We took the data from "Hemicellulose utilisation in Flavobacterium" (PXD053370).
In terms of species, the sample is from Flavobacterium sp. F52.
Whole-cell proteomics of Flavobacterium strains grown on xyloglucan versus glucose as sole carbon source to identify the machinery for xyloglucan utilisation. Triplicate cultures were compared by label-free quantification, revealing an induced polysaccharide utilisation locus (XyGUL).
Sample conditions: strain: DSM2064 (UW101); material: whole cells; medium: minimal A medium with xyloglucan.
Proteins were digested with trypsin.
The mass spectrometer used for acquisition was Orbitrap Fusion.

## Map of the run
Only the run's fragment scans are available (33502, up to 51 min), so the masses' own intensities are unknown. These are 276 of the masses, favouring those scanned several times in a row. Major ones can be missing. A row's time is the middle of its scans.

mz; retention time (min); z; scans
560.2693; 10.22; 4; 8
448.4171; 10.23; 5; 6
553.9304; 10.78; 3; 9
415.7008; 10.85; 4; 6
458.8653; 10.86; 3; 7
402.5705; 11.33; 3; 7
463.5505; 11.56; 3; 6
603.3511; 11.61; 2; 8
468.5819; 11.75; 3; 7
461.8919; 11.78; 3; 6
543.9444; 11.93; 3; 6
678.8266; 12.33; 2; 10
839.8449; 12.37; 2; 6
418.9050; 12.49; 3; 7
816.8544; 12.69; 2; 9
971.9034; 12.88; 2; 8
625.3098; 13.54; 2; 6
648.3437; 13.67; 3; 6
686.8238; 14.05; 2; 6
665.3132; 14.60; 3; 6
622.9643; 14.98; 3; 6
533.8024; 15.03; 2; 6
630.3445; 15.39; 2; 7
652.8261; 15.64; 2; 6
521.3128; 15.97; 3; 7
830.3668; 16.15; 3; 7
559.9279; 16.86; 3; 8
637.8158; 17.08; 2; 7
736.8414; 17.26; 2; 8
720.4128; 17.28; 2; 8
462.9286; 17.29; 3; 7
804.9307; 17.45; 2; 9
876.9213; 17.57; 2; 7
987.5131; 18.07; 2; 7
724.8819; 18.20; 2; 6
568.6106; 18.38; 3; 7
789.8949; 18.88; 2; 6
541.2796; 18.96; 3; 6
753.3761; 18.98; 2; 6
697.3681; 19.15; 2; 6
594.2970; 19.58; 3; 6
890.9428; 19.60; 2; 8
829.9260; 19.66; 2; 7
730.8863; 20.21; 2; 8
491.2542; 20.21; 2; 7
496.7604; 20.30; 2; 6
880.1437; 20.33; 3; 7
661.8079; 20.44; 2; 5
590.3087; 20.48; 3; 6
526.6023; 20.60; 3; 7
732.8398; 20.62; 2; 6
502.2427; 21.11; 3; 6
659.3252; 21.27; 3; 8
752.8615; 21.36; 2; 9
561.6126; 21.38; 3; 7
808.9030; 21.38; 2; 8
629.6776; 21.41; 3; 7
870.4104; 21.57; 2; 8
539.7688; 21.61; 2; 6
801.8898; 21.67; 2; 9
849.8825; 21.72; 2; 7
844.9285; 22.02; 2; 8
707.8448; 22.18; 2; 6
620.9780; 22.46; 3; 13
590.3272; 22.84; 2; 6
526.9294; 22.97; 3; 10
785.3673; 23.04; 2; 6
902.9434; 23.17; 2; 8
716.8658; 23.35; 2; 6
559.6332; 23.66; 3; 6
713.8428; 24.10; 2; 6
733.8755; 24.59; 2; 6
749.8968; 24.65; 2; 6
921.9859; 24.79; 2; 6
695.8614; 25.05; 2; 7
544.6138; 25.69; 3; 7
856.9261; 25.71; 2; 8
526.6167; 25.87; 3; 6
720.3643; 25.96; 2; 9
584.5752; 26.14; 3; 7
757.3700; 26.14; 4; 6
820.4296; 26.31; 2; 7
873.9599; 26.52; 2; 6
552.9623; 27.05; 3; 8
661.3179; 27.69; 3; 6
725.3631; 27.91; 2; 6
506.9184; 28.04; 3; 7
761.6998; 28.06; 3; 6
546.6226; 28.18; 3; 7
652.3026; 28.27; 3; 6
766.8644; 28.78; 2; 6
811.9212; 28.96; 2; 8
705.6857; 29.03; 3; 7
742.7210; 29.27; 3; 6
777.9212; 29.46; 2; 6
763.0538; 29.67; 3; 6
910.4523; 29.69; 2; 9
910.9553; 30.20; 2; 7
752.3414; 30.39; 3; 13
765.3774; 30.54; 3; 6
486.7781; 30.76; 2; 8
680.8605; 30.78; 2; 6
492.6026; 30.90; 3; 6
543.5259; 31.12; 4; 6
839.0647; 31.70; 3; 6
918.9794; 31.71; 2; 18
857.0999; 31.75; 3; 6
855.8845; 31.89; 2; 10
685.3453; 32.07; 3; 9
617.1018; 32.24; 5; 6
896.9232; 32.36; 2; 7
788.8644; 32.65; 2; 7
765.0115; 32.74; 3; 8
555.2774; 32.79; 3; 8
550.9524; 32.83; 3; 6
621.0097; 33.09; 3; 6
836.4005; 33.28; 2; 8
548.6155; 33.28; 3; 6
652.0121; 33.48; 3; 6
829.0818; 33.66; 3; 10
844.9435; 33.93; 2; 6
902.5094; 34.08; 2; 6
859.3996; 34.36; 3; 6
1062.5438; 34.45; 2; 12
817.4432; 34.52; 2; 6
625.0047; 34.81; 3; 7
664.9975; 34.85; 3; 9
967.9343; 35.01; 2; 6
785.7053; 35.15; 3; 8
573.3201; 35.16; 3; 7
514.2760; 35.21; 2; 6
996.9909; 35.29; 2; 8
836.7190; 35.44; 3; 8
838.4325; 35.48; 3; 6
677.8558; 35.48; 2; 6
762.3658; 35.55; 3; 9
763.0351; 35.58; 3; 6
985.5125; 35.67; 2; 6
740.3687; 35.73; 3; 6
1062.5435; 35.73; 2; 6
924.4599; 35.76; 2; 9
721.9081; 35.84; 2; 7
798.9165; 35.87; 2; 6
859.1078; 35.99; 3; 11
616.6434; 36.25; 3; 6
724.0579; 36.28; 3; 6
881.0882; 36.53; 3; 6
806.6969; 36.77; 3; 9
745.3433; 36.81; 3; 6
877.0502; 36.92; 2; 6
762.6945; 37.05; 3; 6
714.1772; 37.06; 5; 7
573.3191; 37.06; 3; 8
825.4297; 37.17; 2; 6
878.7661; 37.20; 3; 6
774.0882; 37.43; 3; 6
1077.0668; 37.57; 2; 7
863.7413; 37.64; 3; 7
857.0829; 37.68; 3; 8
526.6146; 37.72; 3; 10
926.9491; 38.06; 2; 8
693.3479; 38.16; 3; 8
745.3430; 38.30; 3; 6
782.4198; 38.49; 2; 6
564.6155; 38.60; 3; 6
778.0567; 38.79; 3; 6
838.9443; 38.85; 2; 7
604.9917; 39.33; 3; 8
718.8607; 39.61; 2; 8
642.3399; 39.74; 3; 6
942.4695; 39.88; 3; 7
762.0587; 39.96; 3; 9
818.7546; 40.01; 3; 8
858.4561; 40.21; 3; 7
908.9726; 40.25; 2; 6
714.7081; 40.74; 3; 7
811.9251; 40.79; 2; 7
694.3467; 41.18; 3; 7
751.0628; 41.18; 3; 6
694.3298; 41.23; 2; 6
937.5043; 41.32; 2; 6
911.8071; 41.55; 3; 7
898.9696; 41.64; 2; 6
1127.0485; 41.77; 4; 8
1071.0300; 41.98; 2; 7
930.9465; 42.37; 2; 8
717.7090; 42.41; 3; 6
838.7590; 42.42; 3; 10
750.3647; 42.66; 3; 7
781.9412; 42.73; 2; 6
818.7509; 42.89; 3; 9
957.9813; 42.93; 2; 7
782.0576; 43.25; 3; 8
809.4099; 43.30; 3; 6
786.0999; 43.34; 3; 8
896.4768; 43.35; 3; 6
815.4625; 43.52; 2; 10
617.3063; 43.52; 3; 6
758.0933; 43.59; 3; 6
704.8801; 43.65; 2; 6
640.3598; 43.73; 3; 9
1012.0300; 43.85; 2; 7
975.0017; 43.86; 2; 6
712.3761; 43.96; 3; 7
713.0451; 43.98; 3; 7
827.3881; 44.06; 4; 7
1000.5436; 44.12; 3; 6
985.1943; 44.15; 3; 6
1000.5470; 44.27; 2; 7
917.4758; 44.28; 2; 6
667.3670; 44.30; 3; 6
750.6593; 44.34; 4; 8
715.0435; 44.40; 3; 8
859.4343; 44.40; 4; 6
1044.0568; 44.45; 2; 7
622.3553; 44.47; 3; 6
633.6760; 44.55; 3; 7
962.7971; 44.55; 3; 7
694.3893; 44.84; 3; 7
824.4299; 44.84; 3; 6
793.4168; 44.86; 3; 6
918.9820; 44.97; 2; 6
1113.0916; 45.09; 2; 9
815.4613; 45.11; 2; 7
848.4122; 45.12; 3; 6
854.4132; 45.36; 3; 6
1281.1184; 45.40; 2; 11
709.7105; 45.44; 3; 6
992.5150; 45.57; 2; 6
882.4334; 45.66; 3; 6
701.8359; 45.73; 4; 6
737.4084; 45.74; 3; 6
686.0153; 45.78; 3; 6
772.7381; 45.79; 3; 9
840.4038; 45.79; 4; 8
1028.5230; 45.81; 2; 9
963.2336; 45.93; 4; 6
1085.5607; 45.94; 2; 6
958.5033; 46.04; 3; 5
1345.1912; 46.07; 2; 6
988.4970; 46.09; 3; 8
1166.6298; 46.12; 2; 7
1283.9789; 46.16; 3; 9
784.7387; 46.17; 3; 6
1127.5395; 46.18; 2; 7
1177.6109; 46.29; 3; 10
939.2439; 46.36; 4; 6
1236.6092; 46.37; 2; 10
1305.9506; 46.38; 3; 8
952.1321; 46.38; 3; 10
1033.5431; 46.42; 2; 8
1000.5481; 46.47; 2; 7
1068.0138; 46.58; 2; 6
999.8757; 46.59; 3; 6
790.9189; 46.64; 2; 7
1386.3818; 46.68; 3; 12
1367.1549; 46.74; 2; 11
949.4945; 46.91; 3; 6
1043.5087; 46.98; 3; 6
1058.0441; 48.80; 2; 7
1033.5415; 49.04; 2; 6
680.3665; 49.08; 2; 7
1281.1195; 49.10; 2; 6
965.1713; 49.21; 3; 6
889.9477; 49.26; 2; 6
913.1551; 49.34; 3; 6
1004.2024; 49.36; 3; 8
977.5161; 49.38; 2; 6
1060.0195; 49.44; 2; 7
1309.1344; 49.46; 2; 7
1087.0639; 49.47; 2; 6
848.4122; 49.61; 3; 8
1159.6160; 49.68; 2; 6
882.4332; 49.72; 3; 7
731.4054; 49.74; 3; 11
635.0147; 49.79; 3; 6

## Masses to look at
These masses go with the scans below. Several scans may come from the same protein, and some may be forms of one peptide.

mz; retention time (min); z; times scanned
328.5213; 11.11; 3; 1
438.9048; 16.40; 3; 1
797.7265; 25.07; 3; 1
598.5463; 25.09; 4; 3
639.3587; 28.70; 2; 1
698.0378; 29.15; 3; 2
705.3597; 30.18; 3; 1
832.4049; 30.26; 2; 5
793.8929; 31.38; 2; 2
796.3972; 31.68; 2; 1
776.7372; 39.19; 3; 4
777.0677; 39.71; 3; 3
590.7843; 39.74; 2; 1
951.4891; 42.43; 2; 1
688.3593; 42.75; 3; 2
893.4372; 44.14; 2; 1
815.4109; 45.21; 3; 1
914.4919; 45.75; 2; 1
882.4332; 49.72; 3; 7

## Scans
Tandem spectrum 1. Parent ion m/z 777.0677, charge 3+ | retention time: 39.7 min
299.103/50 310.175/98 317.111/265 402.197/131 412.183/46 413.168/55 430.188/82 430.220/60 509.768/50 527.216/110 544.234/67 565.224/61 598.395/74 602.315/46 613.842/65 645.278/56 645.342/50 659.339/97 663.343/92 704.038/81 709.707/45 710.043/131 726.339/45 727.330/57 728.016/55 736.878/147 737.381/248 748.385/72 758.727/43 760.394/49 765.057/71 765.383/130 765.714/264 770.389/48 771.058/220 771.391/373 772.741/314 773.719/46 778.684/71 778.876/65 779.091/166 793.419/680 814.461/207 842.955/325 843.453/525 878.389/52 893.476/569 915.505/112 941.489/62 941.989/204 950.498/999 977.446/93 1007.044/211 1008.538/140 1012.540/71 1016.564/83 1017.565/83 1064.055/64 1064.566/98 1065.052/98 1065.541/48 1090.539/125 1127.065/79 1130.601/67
Proposed peptides:
- SN[Deamidated]NLNTVIFQIRPTADAYYK (0.80)
- SNN[Deamidated]LNTVIFQIRPTADAYYK (0.20)
Same sequence; the site is what is uncertain.
Annotation under the best match:
mz,ion
950.498,y16(2+)
793.419,y13(2+)
843.453,y14(2+) M+1
771.391,prec-NH3(3+)
842.955,y14(2+)
317.111,b3
737.381,y12(2+) M+1
771.058,prec-H2O(3+)
1007.044,y17(2+)
941.989,y16-NH3(2+)
736.878,y12(2+)
402.197,a4
310.175,y2
1064.566,y18(2+) M+1
663.343,y11(2+)
430.188,b4
544.234,b5
1064.055,y18(2+)
941.489,y16-H2O(2+)
727.330,b7-NH3
645.278,b6
413.168,b4-NH3
412.183,b4-H2O
726.339,b7-H2O
709.707,y18(3+)

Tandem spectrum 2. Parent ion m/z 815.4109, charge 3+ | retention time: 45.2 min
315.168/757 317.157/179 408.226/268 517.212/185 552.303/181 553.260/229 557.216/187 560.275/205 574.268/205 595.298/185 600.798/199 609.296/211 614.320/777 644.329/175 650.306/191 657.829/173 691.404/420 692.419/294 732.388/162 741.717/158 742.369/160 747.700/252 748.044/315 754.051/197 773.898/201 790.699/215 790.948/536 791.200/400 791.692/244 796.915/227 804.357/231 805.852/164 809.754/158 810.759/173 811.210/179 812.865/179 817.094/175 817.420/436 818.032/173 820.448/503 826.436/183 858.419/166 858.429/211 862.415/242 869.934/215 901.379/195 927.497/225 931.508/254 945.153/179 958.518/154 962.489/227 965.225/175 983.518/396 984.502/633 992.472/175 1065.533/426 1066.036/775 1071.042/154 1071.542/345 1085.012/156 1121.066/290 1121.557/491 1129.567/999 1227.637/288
Proposed peptides:
- SVQYDLFHNLPFYEGLLFNK (0.90)
Source protein: Protein-export membrane protein SecF (secF_2, A0AAC9D1P9, Flavobacterium anhuiense)
Annotation:
mz,ion
1129.567,y18(2+)
614.320,y10(2+)
1066.036,y17(2+) M+1
315.168,b3
820.448,y7
1065.533,y17(2+)
691.404,y6
983.518,y8
1121.066,y18-NH3(2+)
1227.637,y10
408.226,y3
869.934,y14(2+)
609.296,b10(2+)
600.798,b10-NH3(2+)
657.829,b11(2+)
809.754,prec-NH3(3+)

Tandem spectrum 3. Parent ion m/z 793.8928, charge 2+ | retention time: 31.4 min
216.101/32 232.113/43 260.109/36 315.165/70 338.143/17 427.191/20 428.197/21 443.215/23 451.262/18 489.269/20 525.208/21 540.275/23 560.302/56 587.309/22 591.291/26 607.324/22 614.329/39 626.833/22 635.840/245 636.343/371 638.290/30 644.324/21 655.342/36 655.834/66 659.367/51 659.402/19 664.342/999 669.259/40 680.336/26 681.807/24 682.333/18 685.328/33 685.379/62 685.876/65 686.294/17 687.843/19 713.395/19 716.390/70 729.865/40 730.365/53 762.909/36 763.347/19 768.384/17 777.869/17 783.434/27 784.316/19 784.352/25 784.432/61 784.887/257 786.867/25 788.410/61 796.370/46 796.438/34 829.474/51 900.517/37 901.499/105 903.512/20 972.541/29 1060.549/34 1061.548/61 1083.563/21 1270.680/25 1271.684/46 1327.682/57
Proposed peptides:
- QMPGSNALEVAENVK (0.99)
Annotation:
mz,ion
664.342,y13(2+)
784.887,prec-H2O(2+)
901.499,y8
655.834,y13-NH3(2+)
788.410,y7
1327.682,y13
560.302,y5
730.365,y14(2+) M+1
659.367,y6
232.113,a2
729.865,y14(2+)
669.259,b7-NH3
655.342,y13-H2O(2+)
260.109,b2
972.541,y9
540.275,int(PGSNAL)
587.309,y11(2+)
427.191,int(PGSNA)
489.269,y4
686.294,b7
Probable second peptide in the scan: TNVPIC[Carbamidomethyl]ALGGSVATPK, charge 2, m/z 792.92; its peaks: b3 315.165, b6 685.328, y8 716.390, y9 829.474, y10 900.517, y11 1060.549, y13 1270.680

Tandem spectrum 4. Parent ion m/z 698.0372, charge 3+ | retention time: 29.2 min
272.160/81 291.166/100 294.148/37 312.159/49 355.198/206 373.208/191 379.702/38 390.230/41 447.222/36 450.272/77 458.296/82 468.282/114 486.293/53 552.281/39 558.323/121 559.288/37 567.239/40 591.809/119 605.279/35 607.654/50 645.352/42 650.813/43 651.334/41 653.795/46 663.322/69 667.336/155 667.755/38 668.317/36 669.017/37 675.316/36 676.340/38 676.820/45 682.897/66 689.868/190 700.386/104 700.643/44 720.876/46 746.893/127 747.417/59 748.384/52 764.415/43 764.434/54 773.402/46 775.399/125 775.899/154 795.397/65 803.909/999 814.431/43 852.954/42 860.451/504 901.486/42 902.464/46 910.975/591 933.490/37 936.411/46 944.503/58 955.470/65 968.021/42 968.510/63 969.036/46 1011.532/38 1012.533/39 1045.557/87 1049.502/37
Proposed peptides:
- ASITLGGNPVHTSGELPAVGSK (0.99)
Annotation:
mz,ion
803.909,y17(2+)
910.975,y19(2+)
860.451,y18(2+)
355.198,b4-H2O
373.208,b4
689.868,y14(2+)
775.899,y16(2+) M+1
746.893,y15(2+)
775.399,y16(2+)
558.323,y6
591.809,y12(2+)
468.282,b5-H2O
291.166,y3
1045.557,y11
458.296,a5
272.160,b3
795.397,y17-NH3(2+)
944.503,y10
486.293,b5
607.654,y19(3+)
902.464,y19-NH3(2+)
645.352,y20(3+)
901.486,b19(2+)
390.230,y4

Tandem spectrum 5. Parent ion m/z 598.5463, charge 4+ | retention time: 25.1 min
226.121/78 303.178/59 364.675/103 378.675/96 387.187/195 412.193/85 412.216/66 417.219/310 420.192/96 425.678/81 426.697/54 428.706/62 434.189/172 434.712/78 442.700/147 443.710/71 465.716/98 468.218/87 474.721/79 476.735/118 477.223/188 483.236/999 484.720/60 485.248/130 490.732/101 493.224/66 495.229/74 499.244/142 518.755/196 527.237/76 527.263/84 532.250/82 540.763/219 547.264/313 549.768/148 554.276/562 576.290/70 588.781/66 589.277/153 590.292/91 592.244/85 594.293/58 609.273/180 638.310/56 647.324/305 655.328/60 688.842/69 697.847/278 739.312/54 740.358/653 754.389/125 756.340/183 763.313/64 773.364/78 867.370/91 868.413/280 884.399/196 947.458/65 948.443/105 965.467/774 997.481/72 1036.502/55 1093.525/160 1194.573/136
Proposed peptides:
- NDKHNFQLTVTGAPQWHNQR (0.99)
Annotation:
mz,ion
483.236,y7(2+)
965.467,y7
740.358,y5
554.276,y4
547.264,y9(2+)
417.219,y3
647.324,y11(2+)
868.413,y6
697.847,y12(2+)
540.763,b9-H2O(2+)
518.755,y8(2+)
884.399,b7
477.223,b4-H2O
756.340,b6
609.273,b5
434.189,b7-NH3(2+)
1093.525,y9
589.277,y10-NH3(2+)
549.768,b9(2+)
442.700,b7(2+)
499.244,b8(2+)
1194.573,y10
754.389,y13(2+)
948.443,y7-NH3
490.732,b8-NH3(2+)
378.675,b6(2+)
590.292,b10-H2O(2+)
867.370,b7-NH3
592.244,b5-NH3
474.721,y7-NH3(2+)
434.712,y6(2+)
527.237,int(HNFQ)
495.229,b4
997.481,b8
688.842,y12-H2O(2+)
588.781,y10-H2O(2+)
303.178,y2
594.293,prec-NH3(4+)
1036.502,y8
739.312,b6-NH3

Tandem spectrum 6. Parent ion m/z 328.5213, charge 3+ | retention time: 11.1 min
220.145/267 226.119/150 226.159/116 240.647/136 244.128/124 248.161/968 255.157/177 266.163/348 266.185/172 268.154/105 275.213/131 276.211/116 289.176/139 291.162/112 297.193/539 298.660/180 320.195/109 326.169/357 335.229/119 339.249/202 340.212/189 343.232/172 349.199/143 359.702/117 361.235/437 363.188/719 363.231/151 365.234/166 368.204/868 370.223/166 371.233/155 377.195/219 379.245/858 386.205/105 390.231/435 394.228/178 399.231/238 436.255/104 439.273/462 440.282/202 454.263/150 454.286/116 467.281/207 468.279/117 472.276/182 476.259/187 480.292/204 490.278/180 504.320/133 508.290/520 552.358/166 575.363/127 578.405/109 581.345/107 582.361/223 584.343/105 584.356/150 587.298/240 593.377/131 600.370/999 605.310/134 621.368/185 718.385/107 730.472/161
Proposed peptides:
- HKIEIDTK (0.95)
Annotation:
mz,ion
248.161,y2
379.245,b3
363.188,y3
508.290,b4
361.235,b3-H2O
266.163,b2
587.298,y5-H2O
480.292,a4
621.368,b5
490.278,b4-H2O
605.310,y5
593.377,a5
359.702,y6(2+)
718.385,y6

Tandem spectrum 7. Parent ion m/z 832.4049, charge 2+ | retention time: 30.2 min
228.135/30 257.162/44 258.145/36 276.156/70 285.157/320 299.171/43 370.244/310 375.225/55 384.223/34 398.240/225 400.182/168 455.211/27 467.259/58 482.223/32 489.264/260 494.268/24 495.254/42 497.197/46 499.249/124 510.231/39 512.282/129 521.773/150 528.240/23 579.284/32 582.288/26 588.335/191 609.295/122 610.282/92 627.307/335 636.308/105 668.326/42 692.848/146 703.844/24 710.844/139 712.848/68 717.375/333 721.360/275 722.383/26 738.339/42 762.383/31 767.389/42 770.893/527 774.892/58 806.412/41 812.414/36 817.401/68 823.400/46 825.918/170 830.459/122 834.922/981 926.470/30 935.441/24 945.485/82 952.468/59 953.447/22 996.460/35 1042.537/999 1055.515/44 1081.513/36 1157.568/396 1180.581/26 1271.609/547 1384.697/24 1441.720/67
Proposed peptides:
- DKHEVEGFFGTELR (0.90)
Annotation:
mz,ion
710.844,y12(2+)
609.295,b5
774.892,y13(2+)
823.400,prec-H2O(2+)
1055.515,y9
738.339,b6
510.231,b4
926.470,y8
722.383,y6

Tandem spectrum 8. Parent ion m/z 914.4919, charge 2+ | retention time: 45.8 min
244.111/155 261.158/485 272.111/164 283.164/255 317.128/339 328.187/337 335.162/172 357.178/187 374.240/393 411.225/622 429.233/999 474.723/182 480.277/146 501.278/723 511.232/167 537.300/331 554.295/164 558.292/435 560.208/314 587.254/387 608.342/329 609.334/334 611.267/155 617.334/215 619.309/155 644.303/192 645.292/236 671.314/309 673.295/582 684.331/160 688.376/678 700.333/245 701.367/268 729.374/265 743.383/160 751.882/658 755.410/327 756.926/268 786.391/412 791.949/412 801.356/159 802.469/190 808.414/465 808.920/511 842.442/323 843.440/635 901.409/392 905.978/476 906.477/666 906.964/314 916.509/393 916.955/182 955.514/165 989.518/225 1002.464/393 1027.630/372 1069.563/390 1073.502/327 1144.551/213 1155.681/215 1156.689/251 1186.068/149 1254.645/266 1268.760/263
Proposed peptides:
- NMAQDIQLLIAHLGYK (0.99)
Annotation:
mz,ion
688.376,y6
906.477,prec-NH3(2+) M+1
673.295,b6
905.978,prec-NH3(2+)
791.949,y14(2+)
1027.630,y9
317.128,b3
560.208,b5
1268.760,y11
1156.689,y10 M+1
617.334,y5
1155.681,y10
801.356,b7
480.277,y4
Probable second peptide in the scan: DVLTFGQNLSFAYINK, charge 2, m/z 915.47; its peaks: b3 328.187, y3 374.240, b4 429.233, y4 537.300, y5 608.342, y6 755.410, y7 842.442, y9 1069.563, y11 1254.645

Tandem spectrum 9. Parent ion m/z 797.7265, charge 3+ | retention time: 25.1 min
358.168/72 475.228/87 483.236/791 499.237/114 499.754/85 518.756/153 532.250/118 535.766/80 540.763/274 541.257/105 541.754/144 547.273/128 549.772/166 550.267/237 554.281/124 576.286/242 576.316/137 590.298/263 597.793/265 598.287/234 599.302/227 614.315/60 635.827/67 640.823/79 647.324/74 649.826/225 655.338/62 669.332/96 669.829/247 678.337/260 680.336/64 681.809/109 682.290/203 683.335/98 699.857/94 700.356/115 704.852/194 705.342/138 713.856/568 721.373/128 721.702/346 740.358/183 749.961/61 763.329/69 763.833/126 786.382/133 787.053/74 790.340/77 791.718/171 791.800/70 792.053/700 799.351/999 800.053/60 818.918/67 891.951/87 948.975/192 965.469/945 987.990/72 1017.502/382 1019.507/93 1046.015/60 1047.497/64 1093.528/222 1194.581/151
The same neutral mass as scan 5, at another charge and at about the same time. Recurring here: scan 5's y5, y7, y7(2+), y8(2+), y9, y9(2+), y10 and y11(2+).
Proposed peptides:
- NDKHNFQLTVTGAPQWHNQR (0.99)
Annotation:
mz,ion
965.469,y7
483.236,y7(2+)
792.053,prec-NH3(3+)
713.856,b13(2+)
1017.502,y17(2+)
540.763,b9-H2O(2+)
597.793,y10(2+)
590.298,b10-H2O(2+)
678.337,b12(2+)
669.829,b12-NH3(2+)
599.302,b10(2+)
649.826,b11(2+)
1093.528,y9
704.852,b13-H2O(2+)
948.975,y16(2+)
740.358,y5
791.718,prec-H2O(3+)
549.772,b9(2+)
518.756,y8(2+)
1194.581,y10
705.342,b13-NH3(2+)
547.273,y9(2+)
721.373,y18(3+)
554.281,y4
541.257,b9-NH3(2+)
669.332,b12-H2O(2+)
891.951,y15(2+)
640.823,b11-H2O(2+)
647.324,y11(2+)
358.168,b3
987.990,b17(2+)

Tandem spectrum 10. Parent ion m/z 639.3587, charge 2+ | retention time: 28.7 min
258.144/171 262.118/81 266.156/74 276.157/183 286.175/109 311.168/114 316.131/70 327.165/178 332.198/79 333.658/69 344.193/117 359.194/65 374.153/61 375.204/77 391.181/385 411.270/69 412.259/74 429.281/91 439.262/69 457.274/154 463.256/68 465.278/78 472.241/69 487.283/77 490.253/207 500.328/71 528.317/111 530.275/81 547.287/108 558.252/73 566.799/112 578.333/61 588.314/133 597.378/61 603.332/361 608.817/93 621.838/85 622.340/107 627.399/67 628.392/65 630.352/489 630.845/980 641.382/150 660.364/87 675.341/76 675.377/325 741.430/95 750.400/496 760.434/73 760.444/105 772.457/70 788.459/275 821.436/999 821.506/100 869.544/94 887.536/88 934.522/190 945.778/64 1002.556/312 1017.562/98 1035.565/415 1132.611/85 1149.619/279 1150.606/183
Proposed peptides:
- KNTIAFLVDEK (0.99)
Annotation:
mz,ion
821.436,y7
630.845,prec-NH3(2+)
750.400,y6
630.352,prec-H2O(2+)
1035.565,y9
391.181,y3
603.332,y5
675.377,b6
1002.556,b9
1149.619,y10
788.459,b7
490.253,y4
934.522,y8
276.157,y2
327.165,b3-NH3
258.144,y2-H2O
457.274,b4
344.193,b3
566.799,y10-NH3(2+)
528.317,b5
286.175,int(TIA)
1017.562,y9-H2O
429.281,a4
887.536,b8
332.198,int(IAF)
439.262,b4-H2O
472.241,y4-H2O
374.153,y3-NH3

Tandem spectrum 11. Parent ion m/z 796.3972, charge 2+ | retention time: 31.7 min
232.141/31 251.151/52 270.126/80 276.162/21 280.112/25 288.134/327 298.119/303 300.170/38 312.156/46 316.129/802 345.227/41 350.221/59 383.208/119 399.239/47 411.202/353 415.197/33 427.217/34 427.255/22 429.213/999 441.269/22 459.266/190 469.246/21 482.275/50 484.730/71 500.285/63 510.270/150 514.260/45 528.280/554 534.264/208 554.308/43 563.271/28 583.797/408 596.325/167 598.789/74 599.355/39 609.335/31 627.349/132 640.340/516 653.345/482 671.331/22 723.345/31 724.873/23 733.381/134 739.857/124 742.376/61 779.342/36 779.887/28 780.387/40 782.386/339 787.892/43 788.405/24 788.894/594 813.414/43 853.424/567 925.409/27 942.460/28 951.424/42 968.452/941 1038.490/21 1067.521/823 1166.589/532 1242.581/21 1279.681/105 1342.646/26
Proposed peptides:
- IHVGFLFSHDYEK (0.90)
Source protein: Glycosyl transferase family 2 (BB050_00139, A0AAC9GGC1, Flavobacterium anhuiense)
Annotation:
mz,ion
739.857,y12(2+)
350.221,b3
251.151,b2
554.308,b5
787.892,prec-NH3(2+)
723.345,b12(2+)
925.409,y7
671.331,y11(2+)
1038.490,y8
1242.581,y10

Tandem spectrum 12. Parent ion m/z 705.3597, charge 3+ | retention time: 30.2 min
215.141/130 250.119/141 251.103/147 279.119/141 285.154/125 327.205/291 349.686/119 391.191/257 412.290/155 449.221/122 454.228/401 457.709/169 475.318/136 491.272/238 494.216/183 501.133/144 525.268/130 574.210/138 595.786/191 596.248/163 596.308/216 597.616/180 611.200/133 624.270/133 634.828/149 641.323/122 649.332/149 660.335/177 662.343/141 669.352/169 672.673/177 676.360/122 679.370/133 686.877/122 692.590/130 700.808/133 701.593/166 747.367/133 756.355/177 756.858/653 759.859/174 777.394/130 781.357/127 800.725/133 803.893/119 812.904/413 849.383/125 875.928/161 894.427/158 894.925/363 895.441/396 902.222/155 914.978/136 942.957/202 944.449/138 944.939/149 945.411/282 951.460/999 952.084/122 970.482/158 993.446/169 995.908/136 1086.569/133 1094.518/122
Proposed peptides:
- VINYITEEGKEEIAASYGK (0.90)
Annotation:
mz,ion
951.460,y17(2+)
812.904,y15(2+)
454.228,y4
327.205,b3
596.308,y6
942.957,y17-NH3(2+)
756.355,y14(2+)
894.427,y16(2+)
747.367,y14-H2O(2+)
525.268,y5
641.323,y12(2+)
803.893,y15-H2O(2+)

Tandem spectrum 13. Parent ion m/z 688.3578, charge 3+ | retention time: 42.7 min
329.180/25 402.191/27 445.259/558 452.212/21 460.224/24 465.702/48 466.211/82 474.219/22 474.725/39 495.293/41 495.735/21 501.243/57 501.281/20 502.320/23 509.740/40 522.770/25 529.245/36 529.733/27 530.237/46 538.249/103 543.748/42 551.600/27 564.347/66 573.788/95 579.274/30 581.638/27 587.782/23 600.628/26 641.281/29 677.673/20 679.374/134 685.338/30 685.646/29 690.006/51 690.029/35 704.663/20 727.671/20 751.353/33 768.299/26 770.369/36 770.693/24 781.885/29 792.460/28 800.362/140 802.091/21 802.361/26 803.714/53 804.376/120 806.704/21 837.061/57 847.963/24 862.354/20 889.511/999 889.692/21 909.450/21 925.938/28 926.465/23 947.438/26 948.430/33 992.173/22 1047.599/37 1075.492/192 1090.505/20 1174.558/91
Proposed peptides:
- IRDNWDFAGVPIDIYIR (0.99)
Annotation:
mz,ion
889.511,y7
445.259,y7(2+)
1075.492,b9
800.362,b6
679.374,y5
538.249,b9(2+)
1174.558,b10
564.347,y4
465.702,b7-NH3(2+)
509.740,b8(2+)
529.245,b9-H2O(2+)
685.338,b5
579.274,b10-NH3(2+)
792.460,y6
529.733,b9-NH3(2+)
947.438,b7
587.782,b10(2+)
474.219,b7(2+)

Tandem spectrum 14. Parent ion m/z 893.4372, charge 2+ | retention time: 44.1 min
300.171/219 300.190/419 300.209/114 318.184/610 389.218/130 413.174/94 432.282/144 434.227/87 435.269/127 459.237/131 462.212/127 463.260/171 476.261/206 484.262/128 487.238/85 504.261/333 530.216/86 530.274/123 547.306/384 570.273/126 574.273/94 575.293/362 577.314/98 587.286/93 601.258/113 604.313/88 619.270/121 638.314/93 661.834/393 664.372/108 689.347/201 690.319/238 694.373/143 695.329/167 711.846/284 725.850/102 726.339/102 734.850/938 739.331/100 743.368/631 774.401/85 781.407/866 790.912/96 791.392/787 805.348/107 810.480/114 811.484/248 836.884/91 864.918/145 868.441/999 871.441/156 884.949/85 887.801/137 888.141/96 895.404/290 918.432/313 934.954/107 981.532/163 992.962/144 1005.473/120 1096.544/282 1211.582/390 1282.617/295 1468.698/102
Proposed peptides:
- GFLWADDLSSFDSVVK (0.99)
Annotation:
mz,ion
868.441,y8
734.850,y13(2+)
781.407,y7
791.392,y14(2+)
318.184,b3
1211.582,y11
547.306,y5
575.293,b5
504.261,b4
918.432,b8
1282.617,y12
1096.544,y10
690.319,b6
300.171,b3-H2O
981.532,y9
864.918,y15(2+)
432.282,y4
694.373,y6
530.274,y5-NH3
1005.473,b9
805.348,b7
725.850,y13-H2O(2+)
726.339,y13-NH3(2+)
1468.698,y13

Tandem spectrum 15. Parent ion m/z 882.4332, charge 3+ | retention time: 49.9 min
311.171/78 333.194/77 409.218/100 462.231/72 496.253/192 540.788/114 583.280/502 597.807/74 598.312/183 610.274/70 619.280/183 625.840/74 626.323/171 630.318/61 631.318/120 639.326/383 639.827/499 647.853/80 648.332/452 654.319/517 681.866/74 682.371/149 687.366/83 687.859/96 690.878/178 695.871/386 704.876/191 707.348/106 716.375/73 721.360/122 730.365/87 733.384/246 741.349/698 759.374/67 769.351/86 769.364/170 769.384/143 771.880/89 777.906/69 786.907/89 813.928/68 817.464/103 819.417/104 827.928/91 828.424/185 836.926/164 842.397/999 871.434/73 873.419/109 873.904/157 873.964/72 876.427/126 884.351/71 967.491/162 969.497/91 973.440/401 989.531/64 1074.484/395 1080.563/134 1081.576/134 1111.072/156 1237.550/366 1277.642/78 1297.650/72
Proposed peptides:
- KENFTISFINTIYTMTSASSSFR (0.99)
Annotation:
mz,ion
842.397,y8
741.349,y7
654.319,y6
583.280,y5
639.827,b11-NH3(2+)
648.332,b11(2+)
973.440,y9
1074.484,y10
695.871,b12-H2O(2+)
639.326,b11-H2O(2+)
1237.550,y11
733.384,b6
496.253,y4
704.876,b12(2+)
828.424,b14-NH3(2+)
619.280,y11(2+)
836.926,b14(2+)
967.491,b8
1080.563,b9
876.427,prec-H2O(3+)
540.788,b9(2+)
409.218,y3
827.928,b14-H2O(2+)
1277.642,b11-H2O
597.807,b10(2+)
462.231,int(SFIN)
610.274,y11-H2O(2+)

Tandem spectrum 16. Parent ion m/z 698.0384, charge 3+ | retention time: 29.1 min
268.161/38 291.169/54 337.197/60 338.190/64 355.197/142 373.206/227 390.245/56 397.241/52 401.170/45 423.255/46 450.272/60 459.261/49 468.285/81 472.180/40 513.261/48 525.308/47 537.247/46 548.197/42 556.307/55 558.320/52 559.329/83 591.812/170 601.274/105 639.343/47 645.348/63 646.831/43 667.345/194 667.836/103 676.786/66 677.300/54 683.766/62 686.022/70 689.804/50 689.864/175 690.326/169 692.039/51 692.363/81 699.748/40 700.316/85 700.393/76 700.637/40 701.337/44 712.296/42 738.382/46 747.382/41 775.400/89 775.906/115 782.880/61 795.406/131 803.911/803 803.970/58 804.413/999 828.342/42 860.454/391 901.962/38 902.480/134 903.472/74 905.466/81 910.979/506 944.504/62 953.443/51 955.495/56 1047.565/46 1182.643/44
Same precursor as scan 4 and at about the same time. The peaks in common include scan 4's y10, y12(2+), y14(2+), y16(2+), y17(2+), y18(2+), y19(2+) and y20(3+).
Proposed peptides:
- ASITLGGNPVHTSGELPAVGSK (0.99)
Annotation:
mz,ion
804.413,y17(2+) M+1
803.911,y17(2+)
910.979,y19(2+)
860.454,y18(2+)
373.206,b4
689.864,y14(2+)
591.812,y12(2+)
355.197,b4-H2O
902.480,y19-NH3(2+)
795.406,y17-NH3(2+)
775.906,y16(2+) M+1
775.400,y16(2+)
692.363,prec-NH3(3+)
468.285,b5-H2O
645.348,y20(3+)
944.504,y10
291.169,y3
558.320,y6
692.039,prec-H2O(3+)
525.308,b6-H2O
738.382,y15-NH3(2+)
1047.565,b11
646.831,b14(2+)
901.962,y19-H2O(2+)

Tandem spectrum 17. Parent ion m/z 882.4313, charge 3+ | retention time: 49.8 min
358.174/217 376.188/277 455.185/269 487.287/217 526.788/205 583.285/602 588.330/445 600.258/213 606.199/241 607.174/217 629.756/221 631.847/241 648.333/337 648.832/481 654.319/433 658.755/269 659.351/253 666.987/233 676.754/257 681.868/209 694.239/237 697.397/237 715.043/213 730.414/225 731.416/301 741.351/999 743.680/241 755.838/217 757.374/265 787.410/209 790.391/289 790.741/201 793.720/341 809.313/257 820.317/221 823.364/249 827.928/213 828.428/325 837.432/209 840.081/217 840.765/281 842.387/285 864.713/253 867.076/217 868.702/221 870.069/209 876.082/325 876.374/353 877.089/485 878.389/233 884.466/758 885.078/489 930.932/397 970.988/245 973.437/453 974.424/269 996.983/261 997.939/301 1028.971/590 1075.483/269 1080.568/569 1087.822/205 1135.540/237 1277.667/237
Same precursor as scan 15 and at about the same time. Shared peaks include scan 15's b9, b11(2+), y5, y6, y7 and y9.
Proposed peptides:
- KENFTISFINTIYTMTSASSSFR (0.90)
Annotation:
mz,ion
741.351,y7
583.285,y5
1080.568,b9
648.832,b11(2+) M+1
973.437,y9
654.319,y6
648.333,b11(2+)
828.428,b14-H2O(2+) M+1
827.928,b14-H2O(2+)

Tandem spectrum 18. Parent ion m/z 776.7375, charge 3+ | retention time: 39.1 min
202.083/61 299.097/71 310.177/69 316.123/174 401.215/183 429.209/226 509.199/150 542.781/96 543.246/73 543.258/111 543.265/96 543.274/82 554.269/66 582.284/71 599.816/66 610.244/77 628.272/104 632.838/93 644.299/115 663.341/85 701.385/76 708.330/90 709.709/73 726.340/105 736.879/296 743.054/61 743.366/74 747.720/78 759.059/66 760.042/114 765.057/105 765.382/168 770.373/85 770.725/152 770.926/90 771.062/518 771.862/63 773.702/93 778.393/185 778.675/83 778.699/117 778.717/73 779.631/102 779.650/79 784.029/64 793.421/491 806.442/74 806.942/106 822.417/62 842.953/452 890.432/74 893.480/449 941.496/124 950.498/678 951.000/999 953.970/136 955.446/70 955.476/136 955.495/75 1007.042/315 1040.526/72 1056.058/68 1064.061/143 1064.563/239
Proposed peptides:
- SNNLNTVIFQIRPTADAYYK (0.99)
Annotation:
mz,ion
951.000,y16(2+) M+1
950.498,y16(2+)
771.062,prec-NH3(3+)
793.421,y13(2+)
842.953,y14(2+)
893.480,y15(2+)
1007.042,y17(2+)
736.879,y12(2+)
1064.563,y18(2+) M+1
429.209,b4
401.215,a4
316.123,b3
770.725,prec-H2O(3+)
1064.061,y18(2+)
941.496,y16-H2O(2+)
644.299,b6
543.258,b5
726.340,b7-NH3
542.781,y9(2+)
663.341,y11(2+)
747.720,y19(3+)
743.366,b7
709.709,y18(3+)
299.097,b3-NH3
310.177,y2
202.083,b2

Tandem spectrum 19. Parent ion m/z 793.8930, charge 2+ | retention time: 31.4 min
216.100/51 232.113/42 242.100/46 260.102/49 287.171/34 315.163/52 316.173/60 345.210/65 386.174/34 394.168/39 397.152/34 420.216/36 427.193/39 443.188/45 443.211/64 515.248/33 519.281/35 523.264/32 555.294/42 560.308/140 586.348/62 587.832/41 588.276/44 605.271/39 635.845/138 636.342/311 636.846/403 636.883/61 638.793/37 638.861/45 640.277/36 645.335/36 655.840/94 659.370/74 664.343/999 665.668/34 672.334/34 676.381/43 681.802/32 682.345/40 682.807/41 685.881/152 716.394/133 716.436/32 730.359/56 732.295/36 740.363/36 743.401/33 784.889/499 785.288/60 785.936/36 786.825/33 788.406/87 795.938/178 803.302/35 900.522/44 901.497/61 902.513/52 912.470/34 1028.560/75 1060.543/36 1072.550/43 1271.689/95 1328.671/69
Same precursor as scan 3 and at about the same time. The peaks in common include that scan's b2, y5, y6, y7, y8 and y13(2+).
Proposed peptides:
- QMPGSNALEVAENVK (0.90)
Annotation:
mz,ion
664.343,y13(2+)
784.889,prec-H2O(2+)
560.308,y5
655.840,y13-NH3(2+)
788.406,y7
659.370,y6
901.497,y8
260.102,b2
242.100,b2-H2O
232.113,a2
427.193,int(PGSNA)
397.152,b4-NH3
Probable second peptide in the scan: TNVPIC[Carbamidomethyl]ALGGSVATPK, charge 2, m/z 792.92; its peaks: b3 315.163, y3 345.210, y8 716.394, y11 1060.543

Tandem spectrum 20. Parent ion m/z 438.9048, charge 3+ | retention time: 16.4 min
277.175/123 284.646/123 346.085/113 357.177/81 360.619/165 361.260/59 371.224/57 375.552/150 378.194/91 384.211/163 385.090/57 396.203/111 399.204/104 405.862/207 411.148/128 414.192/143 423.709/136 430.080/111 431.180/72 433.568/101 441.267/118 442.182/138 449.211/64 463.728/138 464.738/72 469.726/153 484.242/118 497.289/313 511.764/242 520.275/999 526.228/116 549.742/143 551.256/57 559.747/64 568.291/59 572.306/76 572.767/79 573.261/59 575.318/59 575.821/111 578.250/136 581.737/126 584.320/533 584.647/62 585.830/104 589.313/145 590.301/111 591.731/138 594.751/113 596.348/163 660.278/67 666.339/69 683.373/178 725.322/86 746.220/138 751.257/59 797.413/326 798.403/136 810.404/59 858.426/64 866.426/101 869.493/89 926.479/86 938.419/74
Proposed peptides:
- FKLENWGHKR (0.99)
Source protein: Glycosyl transferase family 2 (BB050_00139, A0AAC9GGC1, Flavobacterium anhuiense)
Annotation:
mz,ion
520.275,y8(2+)
584.320,y9(2+)
797.413,y6
497.289,y4
511.764,y8-NH3(2+)
683.373,y5
463.728,y7(2+)
575.821,y9-NH3(2+)
399.204,y6(2+)
357.177,int(LEN)
666.339,y5-NH3
858.426,b7-NH3
361.260,a3
575.318,y9-H2O(2+)
371.224,int(KLE)

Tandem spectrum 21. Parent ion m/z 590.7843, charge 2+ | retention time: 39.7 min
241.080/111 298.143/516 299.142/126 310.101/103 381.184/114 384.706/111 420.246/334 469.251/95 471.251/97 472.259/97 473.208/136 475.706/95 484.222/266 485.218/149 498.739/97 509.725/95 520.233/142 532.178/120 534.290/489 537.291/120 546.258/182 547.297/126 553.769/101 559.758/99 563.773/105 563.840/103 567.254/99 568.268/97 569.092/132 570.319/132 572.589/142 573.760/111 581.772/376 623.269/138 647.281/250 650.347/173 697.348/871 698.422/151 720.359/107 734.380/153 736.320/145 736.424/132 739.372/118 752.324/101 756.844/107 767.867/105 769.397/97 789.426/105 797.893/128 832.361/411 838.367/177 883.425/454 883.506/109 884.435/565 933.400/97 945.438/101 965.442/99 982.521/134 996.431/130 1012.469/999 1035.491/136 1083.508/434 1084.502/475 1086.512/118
Proposed peptides:
- PAEWYNATTK (0.99)
Annotation:
mz,ion
1012.469,y8
697.348,y6
298.143,b3
534.290,y5
1084.502,y9 M+1
883.425,y7
1083.508,y9
832.361,b7
581.772,prec-H2O(2+)
420.246,y4
484.222,b4
647.281,b5
933.400,b8

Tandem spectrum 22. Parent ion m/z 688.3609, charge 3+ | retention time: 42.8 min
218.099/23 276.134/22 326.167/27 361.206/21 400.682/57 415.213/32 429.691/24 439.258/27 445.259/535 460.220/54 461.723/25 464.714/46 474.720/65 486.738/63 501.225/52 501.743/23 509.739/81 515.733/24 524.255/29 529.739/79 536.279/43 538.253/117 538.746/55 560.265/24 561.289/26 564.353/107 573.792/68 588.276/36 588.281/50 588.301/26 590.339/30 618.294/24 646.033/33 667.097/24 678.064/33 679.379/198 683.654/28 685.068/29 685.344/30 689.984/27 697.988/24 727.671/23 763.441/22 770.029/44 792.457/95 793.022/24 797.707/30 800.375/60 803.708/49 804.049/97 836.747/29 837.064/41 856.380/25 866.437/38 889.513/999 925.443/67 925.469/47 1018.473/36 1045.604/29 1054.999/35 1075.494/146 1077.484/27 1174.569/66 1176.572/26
The same precursor as scan 13 and at about the same time. Recurring here: that scan's b9, b9(2+), b10, y4, y5, y6, y7 and y7(2+).
Proposed peptides:
- IRDNWDFAGVPIDIYIR (0.99)
Annotation:
mz,ion
889.513,y7
445.259,y7(2+)
679.379,y5
1075.494,b9
538.253,b9(2+)
564.353,y4
792.457,y6
509.739,b8(2+)
529.739,b9-NH3(2+)
1174.569,b10
800.375,b6
400.682,b6(2+)
501.225,b8-NH3(2+)
1018.473,b8
685.344,b5
1045.604,y9
439.258,int(PIDI)
276.134,int(FAG)

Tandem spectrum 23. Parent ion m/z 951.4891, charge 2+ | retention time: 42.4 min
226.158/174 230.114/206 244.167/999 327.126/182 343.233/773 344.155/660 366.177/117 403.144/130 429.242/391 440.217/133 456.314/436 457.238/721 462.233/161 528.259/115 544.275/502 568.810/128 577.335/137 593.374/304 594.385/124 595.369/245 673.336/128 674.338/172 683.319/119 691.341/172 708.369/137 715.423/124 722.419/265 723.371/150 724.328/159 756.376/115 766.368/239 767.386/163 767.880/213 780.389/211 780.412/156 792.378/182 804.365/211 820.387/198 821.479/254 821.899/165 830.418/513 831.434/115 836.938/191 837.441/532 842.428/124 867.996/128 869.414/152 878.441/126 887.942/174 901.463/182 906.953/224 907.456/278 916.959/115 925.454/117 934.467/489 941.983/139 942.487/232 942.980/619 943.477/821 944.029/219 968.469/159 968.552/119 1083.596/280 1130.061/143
Proposed peptides:
- TQNLSFENFVEHIVPK (0.99)
Annotation:
mz,ion
244.167,y2
943.477,prec-NH3(2+) M+1
343.233,y3
457.238,b4
344.155,b3
942.980,prec-NH3(2+)
544.275,b5
456.314,y4
429.242,a4
593.374,y5
722.419,y6
821.479,y7
942.487,prec-H2O(2+)
780.389,b13(2+)
230.114,b2
820.387,b7
836.938,y14(2+)
327.126,b3-NH3
691.341,b6
462.233,int(NLSF)
723.371,y12(2+)
440.217,b4-NH3
673.336,b6-H2O
878.441,b15(2+)
968.552,y8
366.177,int(VEH)

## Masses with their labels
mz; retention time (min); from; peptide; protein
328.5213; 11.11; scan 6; HKIEIDTK; -
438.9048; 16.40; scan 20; FKLENWGHKR; Glycosyl transferase family 2 (A0AAC9GGC1)
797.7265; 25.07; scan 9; NDKHNFQLTVTGAPQWHNQR; -
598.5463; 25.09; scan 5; NDKHNFQLTVTGAPQWHNQR; -
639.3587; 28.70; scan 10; KNTIAFLVDEK; -
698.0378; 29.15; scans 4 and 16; ASITLGGNPVHTSGELPAVGSK; -
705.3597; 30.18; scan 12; VINYITEEGKEEIAASYGK; -
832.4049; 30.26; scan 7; DKHEVEGFFGTELR; -
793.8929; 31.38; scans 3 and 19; QMPGSNALEVAENVK; -
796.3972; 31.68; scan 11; IHVGFLFSHDYEK; Glycosyl transferase family 2 (A0AAC9GGC1)
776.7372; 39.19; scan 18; SNNLNTVIFQIRPTADAYYK; -
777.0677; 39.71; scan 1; SN[Deamidated]NLNTVIFQIRPTADAYYK (site uncertain); -
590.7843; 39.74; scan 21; PAEWYNATTK; -
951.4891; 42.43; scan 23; TQNLSFENFVEHIVPK; -
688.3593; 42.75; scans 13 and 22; IRDNWDFAGVPIDIYIR; -
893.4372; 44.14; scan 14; GFLWADDLSSFDSVVK; -
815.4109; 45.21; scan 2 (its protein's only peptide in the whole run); SVQYDLFHNLPFYEGLLFNK; Protein-export membrane protein SecF (A0AAC9D1P9) (rests on one peptide)
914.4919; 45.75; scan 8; NMAQDIQLLIAHLGYK; -
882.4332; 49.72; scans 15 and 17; KENFTISFINTIYTMTSASSSFR; -

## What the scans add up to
- Scans 11 and 20: 2 peptides of Glycosyl transferase family 2 (BB050_00139, A0AAC9GGC1, Flavobacterium anhuiense). These scans cover residues 4-16 and 201-210 of its 289 residues.